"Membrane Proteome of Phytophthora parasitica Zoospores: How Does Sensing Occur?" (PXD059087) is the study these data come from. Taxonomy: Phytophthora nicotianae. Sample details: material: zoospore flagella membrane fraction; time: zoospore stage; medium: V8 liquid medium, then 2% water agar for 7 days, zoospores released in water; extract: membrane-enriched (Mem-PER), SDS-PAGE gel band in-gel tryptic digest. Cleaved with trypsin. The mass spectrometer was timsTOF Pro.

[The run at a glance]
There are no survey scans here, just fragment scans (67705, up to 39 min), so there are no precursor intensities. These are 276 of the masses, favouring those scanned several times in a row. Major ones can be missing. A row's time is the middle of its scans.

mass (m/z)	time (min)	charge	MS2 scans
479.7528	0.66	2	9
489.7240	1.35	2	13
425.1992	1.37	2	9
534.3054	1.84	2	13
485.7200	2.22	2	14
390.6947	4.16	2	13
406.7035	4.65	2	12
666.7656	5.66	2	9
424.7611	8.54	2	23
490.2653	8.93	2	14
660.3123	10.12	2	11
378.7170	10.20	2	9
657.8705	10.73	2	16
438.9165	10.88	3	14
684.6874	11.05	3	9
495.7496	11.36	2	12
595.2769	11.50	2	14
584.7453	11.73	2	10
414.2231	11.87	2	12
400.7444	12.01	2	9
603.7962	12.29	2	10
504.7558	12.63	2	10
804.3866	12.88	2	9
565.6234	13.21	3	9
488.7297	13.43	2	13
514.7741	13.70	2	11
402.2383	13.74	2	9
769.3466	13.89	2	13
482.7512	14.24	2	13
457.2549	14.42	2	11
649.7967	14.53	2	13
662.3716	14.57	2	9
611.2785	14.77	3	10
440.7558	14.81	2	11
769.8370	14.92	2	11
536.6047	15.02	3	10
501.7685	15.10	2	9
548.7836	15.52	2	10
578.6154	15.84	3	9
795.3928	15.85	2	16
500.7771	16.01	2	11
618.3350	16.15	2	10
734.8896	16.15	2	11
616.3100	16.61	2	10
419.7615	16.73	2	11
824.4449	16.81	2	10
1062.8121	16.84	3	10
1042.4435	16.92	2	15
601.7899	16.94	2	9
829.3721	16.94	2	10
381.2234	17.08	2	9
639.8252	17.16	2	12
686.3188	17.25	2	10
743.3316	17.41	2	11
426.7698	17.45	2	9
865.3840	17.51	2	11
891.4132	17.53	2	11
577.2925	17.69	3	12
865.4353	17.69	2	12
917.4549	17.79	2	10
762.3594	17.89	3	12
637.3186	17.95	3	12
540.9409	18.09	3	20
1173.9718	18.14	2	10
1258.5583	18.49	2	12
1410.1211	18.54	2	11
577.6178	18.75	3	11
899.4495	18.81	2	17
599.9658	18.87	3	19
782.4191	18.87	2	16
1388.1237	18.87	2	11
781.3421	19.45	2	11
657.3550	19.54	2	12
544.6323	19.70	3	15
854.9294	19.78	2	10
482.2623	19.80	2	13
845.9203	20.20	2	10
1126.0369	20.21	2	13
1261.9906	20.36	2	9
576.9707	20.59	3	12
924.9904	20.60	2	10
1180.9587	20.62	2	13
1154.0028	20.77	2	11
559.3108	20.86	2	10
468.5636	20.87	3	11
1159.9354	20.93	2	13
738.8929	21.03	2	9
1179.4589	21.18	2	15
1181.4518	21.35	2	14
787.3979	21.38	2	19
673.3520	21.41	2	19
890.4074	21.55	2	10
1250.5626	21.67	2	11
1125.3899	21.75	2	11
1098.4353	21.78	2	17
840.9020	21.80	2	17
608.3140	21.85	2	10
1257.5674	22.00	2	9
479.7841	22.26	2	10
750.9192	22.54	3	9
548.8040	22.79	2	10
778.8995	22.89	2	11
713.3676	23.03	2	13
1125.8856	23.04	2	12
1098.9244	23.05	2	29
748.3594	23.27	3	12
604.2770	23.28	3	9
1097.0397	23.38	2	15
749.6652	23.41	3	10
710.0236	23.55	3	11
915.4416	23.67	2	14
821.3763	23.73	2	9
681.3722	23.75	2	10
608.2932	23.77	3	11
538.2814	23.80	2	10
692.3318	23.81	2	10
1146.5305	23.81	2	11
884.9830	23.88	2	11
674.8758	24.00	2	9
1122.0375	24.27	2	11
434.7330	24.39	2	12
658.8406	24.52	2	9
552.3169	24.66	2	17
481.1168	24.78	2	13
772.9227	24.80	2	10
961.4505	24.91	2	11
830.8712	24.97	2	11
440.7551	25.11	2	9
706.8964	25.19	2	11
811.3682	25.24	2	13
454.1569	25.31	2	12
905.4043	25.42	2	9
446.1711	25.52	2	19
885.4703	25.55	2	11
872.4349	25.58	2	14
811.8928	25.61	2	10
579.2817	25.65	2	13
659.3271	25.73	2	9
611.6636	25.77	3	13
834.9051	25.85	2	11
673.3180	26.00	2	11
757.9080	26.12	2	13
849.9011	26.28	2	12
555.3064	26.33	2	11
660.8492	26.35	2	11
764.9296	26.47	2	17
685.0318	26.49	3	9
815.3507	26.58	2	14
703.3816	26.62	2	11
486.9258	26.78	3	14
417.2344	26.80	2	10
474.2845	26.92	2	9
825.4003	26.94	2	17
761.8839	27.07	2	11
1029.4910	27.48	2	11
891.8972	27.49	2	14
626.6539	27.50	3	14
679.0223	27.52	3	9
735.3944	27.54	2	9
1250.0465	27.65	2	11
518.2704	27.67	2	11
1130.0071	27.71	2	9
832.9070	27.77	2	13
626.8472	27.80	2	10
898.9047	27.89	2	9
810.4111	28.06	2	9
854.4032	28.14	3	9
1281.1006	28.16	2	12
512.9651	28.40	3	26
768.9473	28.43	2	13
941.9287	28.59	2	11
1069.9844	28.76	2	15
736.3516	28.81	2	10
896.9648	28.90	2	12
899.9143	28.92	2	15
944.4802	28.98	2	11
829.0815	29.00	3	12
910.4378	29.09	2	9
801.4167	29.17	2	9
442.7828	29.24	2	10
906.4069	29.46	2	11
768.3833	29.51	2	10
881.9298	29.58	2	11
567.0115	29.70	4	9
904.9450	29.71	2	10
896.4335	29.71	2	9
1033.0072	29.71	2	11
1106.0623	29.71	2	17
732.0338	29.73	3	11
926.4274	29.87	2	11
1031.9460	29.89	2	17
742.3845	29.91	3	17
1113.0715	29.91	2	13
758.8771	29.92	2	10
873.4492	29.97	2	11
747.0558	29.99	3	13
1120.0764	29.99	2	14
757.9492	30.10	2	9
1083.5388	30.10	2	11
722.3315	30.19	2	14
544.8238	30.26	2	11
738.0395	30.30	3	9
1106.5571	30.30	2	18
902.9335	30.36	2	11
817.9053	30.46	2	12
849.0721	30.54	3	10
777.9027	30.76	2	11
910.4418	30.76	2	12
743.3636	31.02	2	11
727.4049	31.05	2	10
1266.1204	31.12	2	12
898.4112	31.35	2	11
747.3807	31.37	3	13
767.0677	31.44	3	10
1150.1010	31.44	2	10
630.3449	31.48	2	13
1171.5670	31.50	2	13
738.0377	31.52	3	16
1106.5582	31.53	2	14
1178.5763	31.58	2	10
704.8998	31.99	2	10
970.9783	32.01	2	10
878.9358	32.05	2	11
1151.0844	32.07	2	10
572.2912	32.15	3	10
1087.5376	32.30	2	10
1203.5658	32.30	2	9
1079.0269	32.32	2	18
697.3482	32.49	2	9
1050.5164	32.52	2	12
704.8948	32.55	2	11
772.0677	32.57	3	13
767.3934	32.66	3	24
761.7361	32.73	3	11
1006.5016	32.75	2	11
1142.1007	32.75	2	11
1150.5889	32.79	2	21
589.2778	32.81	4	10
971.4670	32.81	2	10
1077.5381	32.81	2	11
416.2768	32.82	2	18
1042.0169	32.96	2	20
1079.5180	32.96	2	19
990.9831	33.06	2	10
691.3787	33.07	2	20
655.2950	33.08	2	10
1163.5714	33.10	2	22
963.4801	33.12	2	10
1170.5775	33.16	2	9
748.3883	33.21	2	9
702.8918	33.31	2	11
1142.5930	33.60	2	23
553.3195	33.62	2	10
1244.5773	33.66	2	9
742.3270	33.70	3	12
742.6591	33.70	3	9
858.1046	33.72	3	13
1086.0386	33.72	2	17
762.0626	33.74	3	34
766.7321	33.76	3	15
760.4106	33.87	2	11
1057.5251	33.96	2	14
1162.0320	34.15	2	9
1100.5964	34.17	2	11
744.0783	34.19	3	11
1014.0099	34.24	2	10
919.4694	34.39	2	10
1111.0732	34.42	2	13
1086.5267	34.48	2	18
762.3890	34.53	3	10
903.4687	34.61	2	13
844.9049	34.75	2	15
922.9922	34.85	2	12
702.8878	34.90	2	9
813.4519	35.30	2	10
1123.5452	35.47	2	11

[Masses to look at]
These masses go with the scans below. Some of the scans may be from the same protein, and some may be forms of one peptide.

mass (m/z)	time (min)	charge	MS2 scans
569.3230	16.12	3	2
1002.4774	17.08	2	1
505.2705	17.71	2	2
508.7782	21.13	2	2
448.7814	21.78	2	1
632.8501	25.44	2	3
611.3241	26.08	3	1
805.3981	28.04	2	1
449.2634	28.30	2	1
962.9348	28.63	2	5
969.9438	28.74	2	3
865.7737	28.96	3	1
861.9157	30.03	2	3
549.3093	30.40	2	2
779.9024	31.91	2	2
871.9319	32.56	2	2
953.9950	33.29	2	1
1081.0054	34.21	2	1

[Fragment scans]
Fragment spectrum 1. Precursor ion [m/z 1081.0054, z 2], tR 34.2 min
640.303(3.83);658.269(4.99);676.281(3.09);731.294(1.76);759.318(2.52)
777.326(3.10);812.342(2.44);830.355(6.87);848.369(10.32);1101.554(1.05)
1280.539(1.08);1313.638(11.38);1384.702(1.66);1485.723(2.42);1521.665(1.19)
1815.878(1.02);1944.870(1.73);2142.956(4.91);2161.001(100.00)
Peptide candidates:
1. TDESGSVTAPDGYQLGGFFGR, probability 90%
Marked peaks:
b7-H2O 658.269
b7 676.281
b8-H2O 759.318
b8 777.326
b9-H2O 830.355
b9 848.369
y10 1101.554
b13 1280.539
y12 1313.638
y14 1485.723
b15 1521.665
y18 1815.878
precursor 2161.001

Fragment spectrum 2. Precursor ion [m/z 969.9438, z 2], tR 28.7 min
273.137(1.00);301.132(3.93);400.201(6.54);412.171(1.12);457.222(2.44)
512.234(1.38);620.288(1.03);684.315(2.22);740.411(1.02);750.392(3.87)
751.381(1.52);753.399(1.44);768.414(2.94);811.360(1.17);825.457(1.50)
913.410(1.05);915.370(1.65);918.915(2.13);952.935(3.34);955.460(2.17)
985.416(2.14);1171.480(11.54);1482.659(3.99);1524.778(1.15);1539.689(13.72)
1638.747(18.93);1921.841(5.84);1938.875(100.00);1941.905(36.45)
Peptide candidates:
1. NWVGPTIGEADDTAC[+57.0215]YR[+14.0157], probability 35%
Marked peaks:
a2 273.137
b2 301.132
b3 400.201
b4 457.222
y3 512.234
y5 684.315
a7 740.411
b7-H2O 750.392
b7-NH3 751.381
b7 768.414
y15-NH3++ 811.360
y8 985.416
y10 1171.480
y13 1482.659
y14 1539.689
y15 1638.747
precursor 1938.875

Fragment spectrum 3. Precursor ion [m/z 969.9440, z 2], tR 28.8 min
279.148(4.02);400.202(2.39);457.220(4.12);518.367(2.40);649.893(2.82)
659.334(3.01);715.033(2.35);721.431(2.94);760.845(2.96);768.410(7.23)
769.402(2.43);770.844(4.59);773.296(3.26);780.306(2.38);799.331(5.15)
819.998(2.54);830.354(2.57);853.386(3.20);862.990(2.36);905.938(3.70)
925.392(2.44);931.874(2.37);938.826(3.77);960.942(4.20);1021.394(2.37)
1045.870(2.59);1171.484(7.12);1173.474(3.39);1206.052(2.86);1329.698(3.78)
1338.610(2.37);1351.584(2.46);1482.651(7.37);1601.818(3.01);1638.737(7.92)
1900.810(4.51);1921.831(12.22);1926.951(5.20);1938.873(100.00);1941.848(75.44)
Peptide candidates: no confident match

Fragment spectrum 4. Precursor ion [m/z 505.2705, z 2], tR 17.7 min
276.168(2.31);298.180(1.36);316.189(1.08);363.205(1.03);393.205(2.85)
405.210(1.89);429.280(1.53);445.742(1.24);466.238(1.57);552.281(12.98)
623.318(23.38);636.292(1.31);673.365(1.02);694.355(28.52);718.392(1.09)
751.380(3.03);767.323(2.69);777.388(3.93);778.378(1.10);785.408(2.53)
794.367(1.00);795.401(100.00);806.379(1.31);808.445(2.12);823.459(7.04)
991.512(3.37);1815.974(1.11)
Peptide candidates:
1. TITAAFETR, probability 99%
Marked peaks:
y2 276.168
b3-H2O 298.180
b3 316.189
y3 405.210
y8-H2O++ 445.742
y4 552.281
y5 623.318
y6 694.355
y7-H2O 777.388
y7-NH3 778.378
y7 795.401

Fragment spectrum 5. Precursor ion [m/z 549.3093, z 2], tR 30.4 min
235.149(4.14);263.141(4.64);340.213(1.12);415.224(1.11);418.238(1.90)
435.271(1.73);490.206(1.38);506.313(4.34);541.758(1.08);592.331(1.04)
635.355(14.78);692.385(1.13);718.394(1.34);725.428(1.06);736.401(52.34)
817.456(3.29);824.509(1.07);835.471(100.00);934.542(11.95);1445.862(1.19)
Peptide candidates:
1. YVVTEALFR, probability 99%
Marked peaks:
a2 235.149
b2 263.141
internal TEAL 415.224
y7++ 418.238
y3 435.271
y4 506.313
y5 635.355
y6-H2O 718.394
y6 736.401
y7-H2O 817.456
y7 835.471
y8 934.542

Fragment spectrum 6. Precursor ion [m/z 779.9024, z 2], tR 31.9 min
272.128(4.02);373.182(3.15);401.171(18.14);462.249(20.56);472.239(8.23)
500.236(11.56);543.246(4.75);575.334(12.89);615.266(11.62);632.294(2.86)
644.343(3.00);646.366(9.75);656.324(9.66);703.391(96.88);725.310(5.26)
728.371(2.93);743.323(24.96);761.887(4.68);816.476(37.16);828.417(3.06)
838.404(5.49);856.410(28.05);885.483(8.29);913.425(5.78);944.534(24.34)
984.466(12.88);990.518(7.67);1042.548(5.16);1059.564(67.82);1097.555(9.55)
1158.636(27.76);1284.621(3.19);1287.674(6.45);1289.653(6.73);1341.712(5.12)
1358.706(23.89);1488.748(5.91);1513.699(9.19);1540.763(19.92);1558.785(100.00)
Peptide candidates:
1. AEAEVDQIGAIWTR, probability 99%
Marked peaks:
b3 272.128
b4 401.171
y3 462.249
a5 472.239
b5 500.236
y4 575.334
b6 615.266
y11++ 644.343
y5 646.366
y6 703.391
b7-H2O 725.310
b7 743.323
y7 816.476
a8 828.417
b8-H2O 838.404
b8 856.410
b9 913.425
y8 944.534
b10 984.466
y9-NH3 1042.548
y9 1059.564
b11 1097.555
y10 1158.636
y11 1287.674
y12 1358.706
precursor 1558.785

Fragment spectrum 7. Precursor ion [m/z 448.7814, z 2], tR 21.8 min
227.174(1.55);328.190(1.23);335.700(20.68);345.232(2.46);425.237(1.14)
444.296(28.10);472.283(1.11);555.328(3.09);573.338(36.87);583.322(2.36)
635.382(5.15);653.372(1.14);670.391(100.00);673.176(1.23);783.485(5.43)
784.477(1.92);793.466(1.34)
Peptide candidates:
1. LLPEVVAR, probability 90%
Marked peaks:
b2 227.174
internal EVV 328.190
y6++ 335.700
y4 444.296
y5-H2O 555.328
y5 573.338
y6-NH3 653.372
y6 670.391

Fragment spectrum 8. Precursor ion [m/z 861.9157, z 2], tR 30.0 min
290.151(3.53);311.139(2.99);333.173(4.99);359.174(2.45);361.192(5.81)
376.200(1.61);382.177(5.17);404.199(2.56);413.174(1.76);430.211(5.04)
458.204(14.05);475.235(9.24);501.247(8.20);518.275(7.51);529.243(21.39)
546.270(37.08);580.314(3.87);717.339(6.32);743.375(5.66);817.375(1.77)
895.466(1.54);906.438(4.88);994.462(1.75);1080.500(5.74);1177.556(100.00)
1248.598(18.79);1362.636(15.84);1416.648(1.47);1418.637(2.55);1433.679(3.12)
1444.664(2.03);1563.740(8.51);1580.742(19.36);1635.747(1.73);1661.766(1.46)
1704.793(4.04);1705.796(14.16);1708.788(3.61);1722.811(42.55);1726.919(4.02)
Peptide candidates:
1. AAFANAPSSYYEYIR, probability 99%
Marked peaks:
b3 290.151
b4 361.192
b5-NH3 458.204
b5 475.235
a6 518.275
b6-NH3 529.243
b6 546.270
y4 580.314
y12++ 717.339
y5 743.375
b9 817.375
y6 906.438
y8 1080.500
y9 1177.556
y10 1248.598
y11 1362.636
y12-NH3 1416.648
y12 1433.679
y13-NH3 1563.740
y13 1580.742
precursor 1722.811

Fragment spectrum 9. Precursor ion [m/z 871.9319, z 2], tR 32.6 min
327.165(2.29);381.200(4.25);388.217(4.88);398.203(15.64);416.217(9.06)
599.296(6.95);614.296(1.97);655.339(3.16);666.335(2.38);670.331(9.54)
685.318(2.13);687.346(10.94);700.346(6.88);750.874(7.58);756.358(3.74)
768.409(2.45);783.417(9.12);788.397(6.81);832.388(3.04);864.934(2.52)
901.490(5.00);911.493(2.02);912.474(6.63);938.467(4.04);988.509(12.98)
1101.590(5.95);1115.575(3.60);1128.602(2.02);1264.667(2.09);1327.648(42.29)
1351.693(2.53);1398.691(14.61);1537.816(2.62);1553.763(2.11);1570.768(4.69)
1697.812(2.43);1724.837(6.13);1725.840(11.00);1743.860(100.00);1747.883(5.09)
Peptide candidates:
1. ATATAPDGFQLAGFYGR, probability 99%
Marked peaks:
b4-H2O 327.165
b5-H2O 398.203
b5 416.217
y5 599.296
y6 670.331
b8 685.318
y7 783.417
b9 832.388
y10 1115.575
y12 1327.648
y13 1398.691
y15 1570.768

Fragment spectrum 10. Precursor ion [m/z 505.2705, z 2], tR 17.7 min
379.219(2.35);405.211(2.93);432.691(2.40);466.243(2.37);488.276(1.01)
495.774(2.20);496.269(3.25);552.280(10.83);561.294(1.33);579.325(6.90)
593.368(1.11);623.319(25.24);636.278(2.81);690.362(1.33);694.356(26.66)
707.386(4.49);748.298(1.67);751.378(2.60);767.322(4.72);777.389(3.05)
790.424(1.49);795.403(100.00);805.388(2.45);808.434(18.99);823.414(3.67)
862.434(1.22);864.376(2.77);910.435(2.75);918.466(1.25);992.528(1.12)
The same precursor as scan 4 and at about the same time. The peaks in common include scan 4's y3, y4, y5, y6 and y7.
Peptide candidates:
1. TITAAFETR, probability 99%
Marked peaks:
y3 405.211
precursor-H2O++ 496.269
y4 552.280
y5 623.319
y6 694.356
y7-H2O 777.389
y7 795.403
Probably co-isolated: TVTQLSGFR/2 at m/z 504.78, with y4 466.243, y5 579.325, y6 707.386, y7 808.434

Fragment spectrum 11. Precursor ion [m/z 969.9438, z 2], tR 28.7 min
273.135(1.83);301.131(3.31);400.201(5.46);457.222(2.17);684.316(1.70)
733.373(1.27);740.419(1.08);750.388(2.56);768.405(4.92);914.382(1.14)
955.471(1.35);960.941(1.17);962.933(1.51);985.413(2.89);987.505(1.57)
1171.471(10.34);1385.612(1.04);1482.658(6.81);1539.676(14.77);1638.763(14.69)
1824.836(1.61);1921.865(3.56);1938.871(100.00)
Peptide candidates:
1. NWVGPTIGEADDTAC[+71.0371]YR, probability 70%
Marked peaks:
a2 273.135
b2 301.131
b3 400.201
b4 457.222
y5 684.316
b7-H2O 750.388
b7 768.405
y7 914.382
precursor-H2O++ 960.941
y8 985.413
y10 1171.471
y12 1385.612
y13 1482.658
y14 1539.676
y15 1638.763
y16 1824.836
precursor 1938.871

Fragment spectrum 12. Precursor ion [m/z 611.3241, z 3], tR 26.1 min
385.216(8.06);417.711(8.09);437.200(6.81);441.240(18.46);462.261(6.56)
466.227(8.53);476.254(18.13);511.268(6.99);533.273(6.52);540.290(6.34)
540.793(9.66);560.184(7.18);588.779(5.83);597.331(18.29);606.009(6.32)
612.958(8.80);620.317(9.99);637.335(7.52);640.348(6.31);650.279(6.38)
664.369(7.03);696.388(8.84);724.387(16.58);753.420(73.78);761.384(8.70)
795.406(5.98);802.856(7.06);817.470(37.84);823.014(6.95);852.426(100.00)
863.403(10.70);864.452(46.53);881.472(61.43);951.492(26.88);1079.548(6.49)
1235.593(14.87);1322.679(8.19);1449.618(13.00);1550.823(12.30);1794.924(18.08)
Peptide candidates:
1. LAHDSLSAGVQGVYSLSK, probability 90%
Marked peaks:
b9-H2O++ 417.711
y8++ 441.240
b10++ 476.254
b11++ 540.290
y5 597.331
b6 637.335
y6 696.388
y7 753.420
b8 795.406
b9 852.426
y8-NH3 864.452
y8 881.472
b10 951.492
b11 1079.548

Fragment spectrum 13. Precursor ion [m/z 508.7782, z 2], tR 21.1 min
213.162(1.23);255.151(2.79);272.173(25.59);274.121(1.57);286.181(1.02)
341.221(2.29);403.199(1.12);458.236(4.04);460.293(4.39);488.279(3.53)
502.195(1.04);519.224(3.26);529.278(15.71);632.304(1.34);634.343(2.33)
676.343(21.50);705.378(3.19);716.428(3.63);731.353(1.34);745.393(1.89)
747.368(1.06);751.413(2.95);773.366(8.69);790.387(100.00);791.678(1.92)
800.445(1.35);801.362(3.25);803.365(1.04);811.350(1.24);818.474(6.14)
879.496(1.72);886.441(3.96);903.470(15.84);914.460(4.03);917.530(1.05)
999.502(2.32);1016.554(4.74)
Peptide candidates:
1. IINFAADPR, probability 99%
Marked peaks:
y2 272.173
b3 341.221
y4 458.236
a4 460.293
b4 488.279
y5 529.278
y6 676.343
b7 745.393
y7-NH3 773.366
y7 790.387
y8-NH3 886.441
y8 903.470
precursor 1016.554

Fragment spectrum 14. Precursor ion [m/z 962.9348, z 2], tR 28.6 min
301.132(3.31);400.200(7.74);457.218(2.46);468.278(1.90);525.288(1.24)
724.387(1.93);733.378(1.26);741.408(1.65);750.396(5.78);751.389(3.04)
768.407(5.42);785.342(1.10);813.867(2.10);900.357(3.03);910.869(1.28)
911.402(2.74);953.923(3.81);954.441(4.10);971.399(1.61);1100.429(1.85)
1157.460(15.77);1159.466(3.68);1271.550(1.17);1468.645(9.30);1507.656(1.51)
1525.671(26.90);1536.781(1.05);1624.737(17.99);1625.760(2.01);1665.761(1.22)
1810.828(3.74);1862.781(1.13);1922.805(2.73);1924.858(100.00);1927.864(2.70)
Peptide candidates:
1. NWVGPTIGEADDTAC[+57.0215]YR, probability 99%
Marked peaks:
b2 301.132
b3 400.200
b4 457.218
b7-H2O 750.396
b7-NH3 751.389
b7 768.407
y7 900.357
precursor-H2O++ 953.923
y8 971.399
y9 1100.429
y10 1157.460
y13 1468.645
y14-H2O 1507.656
y14 1525.671
y15 1624.737
y16 1810.828
precursor 1924.858

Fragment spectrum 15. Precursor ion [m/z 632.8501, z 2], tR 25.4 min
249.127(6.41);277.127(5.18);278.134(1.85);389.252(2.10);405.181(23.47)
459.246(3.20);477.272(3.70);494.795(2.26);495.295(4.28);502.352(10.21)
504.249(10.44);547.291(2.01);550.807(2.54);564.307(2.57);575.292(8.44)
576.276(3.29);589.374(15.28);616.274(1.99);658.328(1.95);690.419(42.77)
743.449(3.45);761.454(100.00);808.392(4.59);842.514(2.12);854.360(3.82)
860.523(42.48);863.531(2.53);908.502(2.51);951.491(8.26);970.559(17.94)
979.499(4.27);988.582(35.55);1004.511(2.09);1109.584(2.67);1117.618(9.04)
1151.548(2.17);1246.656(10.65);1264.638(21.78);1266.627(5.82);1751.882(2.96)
Peptide candidates:
1. FEQVATSITIR, probability 99%
Marked peaks:
a2 249.127
y3 389.252
b3 405.181
y9++ 494.795
b4 504.249
a5 547.291
y10-NH3++ 550.807
b5 575.292
y5 589.374
b6-H2O 658.328
y6 690.419
y7-H2O 743.449
y7 761.454
y8-H2O 842.514
y8 860.523
y9-H2O 970.559
y9 988.582
y10 1117.618

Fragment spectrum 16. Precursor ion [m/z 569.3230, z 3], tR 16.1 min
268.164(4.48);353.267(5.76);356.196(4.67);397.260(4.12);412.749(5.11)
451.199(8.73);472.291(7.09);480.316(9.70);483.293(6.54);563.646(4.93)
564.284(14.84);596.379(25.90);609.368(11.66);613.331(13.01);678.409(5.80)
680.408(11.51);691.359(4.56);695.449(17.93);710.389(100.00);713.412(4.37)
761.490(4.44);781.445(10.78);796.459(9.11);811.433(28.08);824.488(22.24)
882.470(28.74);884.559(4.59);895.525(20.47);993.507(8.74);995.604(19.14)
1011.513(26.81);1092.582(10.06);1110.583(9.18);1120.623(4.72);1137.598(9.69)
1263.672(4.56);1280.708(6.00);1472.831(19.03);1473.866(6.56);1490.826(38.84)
Peptide candidates:
1. SKPIGIVEATPDTHIK, probability 99%
Marked peaks:
internal PIG 268.164
y3 397.260
b8++ 412.749
internal PIGIV 480.316
b5 483.293
precursor-NH3+++ 563.646
b6 596.379
y5 613.331
b7 695.449
y6 710.389
y7 811.433
b8 824.488
y8 882.470
b9 895.525
y9-H2O 993.507
y9 1011.513
y10-H2O 1092.582
y10 1110.583
y12-NH3 1263.672
y14-H2O 1472.831
y14 1490.826

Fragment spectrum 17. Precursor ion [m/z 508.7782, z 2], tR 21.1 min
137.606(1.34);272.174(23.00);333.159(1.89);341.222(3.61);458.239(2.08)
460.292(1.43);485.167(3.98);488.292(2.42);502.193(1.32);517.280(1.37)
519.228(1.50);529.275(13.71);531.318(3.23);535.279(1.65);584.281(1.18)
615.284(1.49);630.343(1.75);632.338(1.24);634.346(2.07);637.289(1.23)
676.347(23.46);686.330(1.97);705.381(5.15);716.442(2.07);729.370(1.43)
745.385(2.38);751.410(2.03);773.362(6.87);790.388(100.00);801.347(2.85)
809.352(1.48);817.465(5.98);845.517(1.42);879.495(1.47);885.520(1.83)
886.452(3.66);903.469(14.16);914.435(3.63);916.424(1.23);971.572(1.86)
The same precursor as scan 13 and at about the same time. Shared peaks include scan 13's b3, b7, y2, y4, y5, y6, y7 and y8.
Peptide candidates:
1. IINFAADPR, probability 99%
Marked peaks:
y2 272.174
internal NFA 333.159
b3 341.222
y4 458.239
a4 460.292
b4 488.292
y5 529.275
y6 676.347
b7 745.385
y7-NH3 773.362
y7 790.388
y8-NH3 886.452
y8 903.469

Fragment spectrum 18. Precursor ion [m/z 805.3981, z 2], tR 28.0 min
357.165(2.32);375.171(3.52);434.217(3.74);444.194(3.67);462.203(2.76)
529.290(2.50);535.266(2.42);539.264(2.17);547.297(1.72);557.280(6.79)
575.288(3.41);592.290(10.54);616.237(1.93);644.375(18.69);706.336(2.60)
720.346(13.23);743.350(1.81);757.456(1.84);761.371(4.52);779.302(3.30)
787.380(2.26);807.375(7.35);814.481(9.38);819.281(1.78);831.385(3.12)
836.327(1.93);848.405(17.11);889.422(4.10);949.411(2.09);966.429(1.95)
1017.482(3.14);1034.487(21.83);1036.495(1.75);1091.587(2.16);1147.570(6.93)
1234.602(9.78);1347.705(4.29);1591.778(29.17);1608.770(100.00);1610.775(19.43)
Peptide candidates:
1. QFNENYGLPSTALR, probability 90%
Marked peaks:
b5-NH3 616.237
y6 644.375
y7 757.456
b6-NH3 779.302
y8 814.481
b7-NH3 836.327
b8-NH3 949.411
b8 966.429
y10 1091.587

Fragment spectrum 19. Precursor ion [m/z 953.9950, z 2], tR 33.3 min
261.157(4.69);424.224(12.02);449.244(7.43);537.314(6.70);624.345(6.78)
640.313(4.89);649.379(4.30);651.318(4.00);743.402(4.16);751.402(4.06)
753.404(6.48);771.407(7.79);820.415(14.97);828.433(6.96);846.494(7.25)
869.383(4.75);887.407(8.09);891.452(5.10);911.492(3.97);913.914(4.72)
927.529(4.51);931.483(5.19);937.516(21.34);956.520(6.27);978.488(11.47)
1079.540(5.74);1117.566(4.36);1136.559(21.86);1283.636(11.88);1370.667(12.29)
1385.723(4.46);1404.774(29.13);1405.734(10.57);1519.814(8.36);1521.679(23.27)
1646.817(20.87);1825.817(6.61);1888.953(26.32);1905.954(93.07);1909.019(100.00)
Peptide candidates:
1. IFYLSFGTSAGNTVSGGTK, probability 90%
Marked peaks:
b2 261.157
b3 424.224
y5 449.244
b4 537.314
b5 624.345
b6-H2O 753.404
b6 771.407
y9 820.415
b7 828.433
y10 891.452
y11 978.488
y12 1079.540
y13 1136.559
y14 1283.636
y15 1370.667
y17 1646.817

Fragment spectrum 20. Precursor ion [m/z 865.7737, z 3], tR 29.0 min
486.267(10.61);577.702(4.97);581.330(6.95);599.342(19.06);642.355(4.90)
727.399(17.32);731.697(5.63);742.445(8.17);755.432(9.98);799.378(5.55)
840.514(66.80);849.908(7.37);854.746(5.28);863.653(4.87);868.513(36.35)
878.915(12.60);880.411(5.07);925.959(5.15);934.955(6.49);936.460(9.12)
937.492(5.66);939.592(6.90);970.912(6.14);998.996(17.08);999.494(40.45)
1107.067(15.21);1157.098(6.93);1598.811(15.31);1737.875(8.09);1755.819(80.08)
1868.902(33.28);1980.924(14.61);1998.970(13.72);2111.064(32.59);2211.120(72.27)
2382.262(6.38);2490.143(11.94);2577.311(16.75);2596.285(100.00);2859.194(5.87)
Peptide candidates:
1. VDAVTLQIGTPEEVTINHGGSGGTDK, probability 60%
Marked peaks:
b6-H2O 581.330
b6 599.342
b7 727.399
y16++ 799.378
y17++ 849.908
y19++ 934.955
y18 1755.819
y19 1868.902

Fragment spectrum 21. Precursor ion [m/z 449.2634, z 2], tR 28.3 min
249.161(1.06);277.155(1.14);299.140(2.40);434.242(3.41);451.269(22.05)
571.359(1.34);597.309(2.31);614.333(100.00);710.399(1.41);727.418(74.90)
Peptide candidates:
1. GLIYYLR, probability 99%
Marked peaks:
internal IY-CO 249.161
internal IY 277.155
y3-NH3 434.242
y3 451.269
y4-NH3 597.309
y4 614.333
y5-NH3 710.399
y5 727.418

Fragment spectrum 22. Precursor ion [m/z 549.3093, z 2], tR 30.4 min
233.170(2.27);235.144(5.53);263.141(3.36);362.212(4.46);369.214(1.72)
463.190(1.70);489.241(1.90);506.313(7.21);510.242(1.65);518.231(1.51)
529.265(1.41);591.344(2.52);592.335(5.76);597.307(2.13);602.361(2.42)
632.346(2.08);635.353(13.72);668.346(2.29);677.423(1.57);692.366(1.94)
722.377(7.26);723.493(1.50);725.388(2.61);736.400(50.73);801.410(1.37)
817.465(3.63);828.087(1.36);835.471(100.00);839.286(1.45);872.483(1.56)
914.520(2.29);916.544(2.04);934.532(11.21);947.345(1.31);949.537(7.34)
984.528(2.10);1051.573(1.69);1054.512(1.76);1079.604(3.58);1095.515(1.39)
The same precursor as scan 5 and at about the same time. The peaks in common include that scan's b2, y4, y5, y6, y7 and y8.
Peptide candidates:
1. YVVTEALFR, probability 99%
Marked peaks:
a2 235.144
b2 263.141
b3 362.212
y4 506.313
y5 635.353
y6 736.400
y7-H2O 817.465
y7 835.471
y8 934.532

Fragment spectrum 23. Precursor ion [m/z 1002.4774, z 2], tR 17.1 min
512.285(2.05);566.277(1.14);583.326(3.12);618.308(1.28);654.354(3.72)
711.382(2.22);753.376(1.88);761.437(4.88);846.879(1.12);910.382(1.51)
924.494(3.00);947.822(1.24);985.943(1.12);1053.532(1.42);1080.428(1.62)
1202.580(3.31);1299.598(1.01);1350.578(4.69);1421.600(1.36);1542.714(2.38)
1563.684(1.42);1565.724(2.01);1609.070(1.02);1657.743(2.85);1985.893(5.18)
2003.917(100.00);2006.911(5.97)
Peptide candidates:
1. LAQQAAAGNVEDMSDEAQR, probability 90%
Marked peaks:
b5 512.285
b6 583.326
b7 654.354
b8 711.382
y17++ 910.382
b10 924.494
b11 1053.532
y9 1080.428
b13 1299.598
y12 1350.578
y13 1421.600
y15 1563.684
precursor 2003.917

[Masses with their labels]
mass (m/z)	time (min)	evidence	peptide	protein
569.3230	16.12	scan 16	SKPIGIVEATPDTHIK	serine C-palmitoyltransferase (A0A0W8BVZ1)
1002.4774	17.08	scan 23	LAQQAAAGNVEDMSDEAQR	Uncharacterized protein (A0A0W8DVI2)
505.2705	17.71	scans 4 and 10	TITAAFETR	Jacalin-type lectin domain-containing protein (W2NGV0)
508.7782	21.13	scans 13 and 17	IINFAADPR	Uncharacterized protein (A0A0W8DVI2)
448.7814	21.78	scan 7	LLPEVVAR	serine C-palmitoyltransferase (A0A0W8BVZ1)
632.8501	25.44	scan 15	FEQVATSITIR	Jacalin-type lectin domain-containing protein (W2NGV0)
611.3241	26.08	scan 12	LAHDSLSAGVQGVYSLSK	serine C-palmitoyltransferase (A0A0W8BVZ1)
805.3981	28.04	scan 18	QFNENYGLPSTALR	Zinc finger SWIM domain-containing protein 7 (A0A0W8BMG7)
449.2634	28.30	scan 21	GLIYYLR	Jacalin-type lectin domain-containing protein (W2NGV0)
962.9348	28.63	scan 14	NWVGPTIGEADDTAC[+57.0215]YR	Jacalin-type lectin domain-containing protein (W2NGV0)
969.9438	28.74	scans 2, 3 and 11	NWVGPTIGEADDTAC[+71.0371]YR (uncertain)	Jacalin-type lectin domain-containing protein (W2NGV0), if the peptide is right
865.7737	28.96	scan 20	VDAVTLQIGTPEEVTINHGGSGGTDK (uncertain)	Jacalin-type lectin domain-containing protein (W2NGV0), if the peptide is right
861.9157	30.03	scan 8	AAFANAPSSYYEYIR	serine C-palmitoyltransferase (A0A0W8BVZ1)
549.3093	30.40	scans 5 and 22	YVVTEALFR	serine C-palmitoyltransferase (A0A0W8BVZ1)
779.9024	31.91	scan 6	AEAEVDQIGAIWTR	Jacalin-type lectin domain-containing protein (W2NGV0)
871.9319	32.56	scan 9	ATATAPDGFQLAGFYGR	Jacalin-type lectin domain-containing protein (W2NGV0)
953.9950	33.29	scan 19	IFYLSFGTSAGNTVSGGTK	Jacalin-type lectin domain-containing protein (W2NGV0)
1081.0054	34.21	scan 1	TDESGSVTAPDGYQLGGFFGR	Jacalin-type lectin domain-containing protein (W2NGV0)

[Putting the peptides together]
- Scans 1, 4, 6, 9, 10, 14, 15, 19 and 21: 8 peptides of Jacalin-type lectin domain-containing protein (L914_07520, W2NGV0). These scans cover residues 349-388, 445-455, 534-564, 590-606, 701-707 and 872-880 of its 1075 residues. Scans 2, 11 and 20 may belong here too.
- Scans 5, 7, 8, 12, 16 and 22: 5 peptides of serine C-palmitoyltransferase (AM587_10008699, A0A0W8BVZ1). These scans cover residues 26-40, 107-122, 271-279, 402-419 and 430-437 of its 533 residues.
- Scans 13, 17 and 23: 2 peptides of Uncharacterized protein (AM587_10005698, A0A0W8DVI2). These scans cover residues 156-164 and 669-687 of its 798 residues.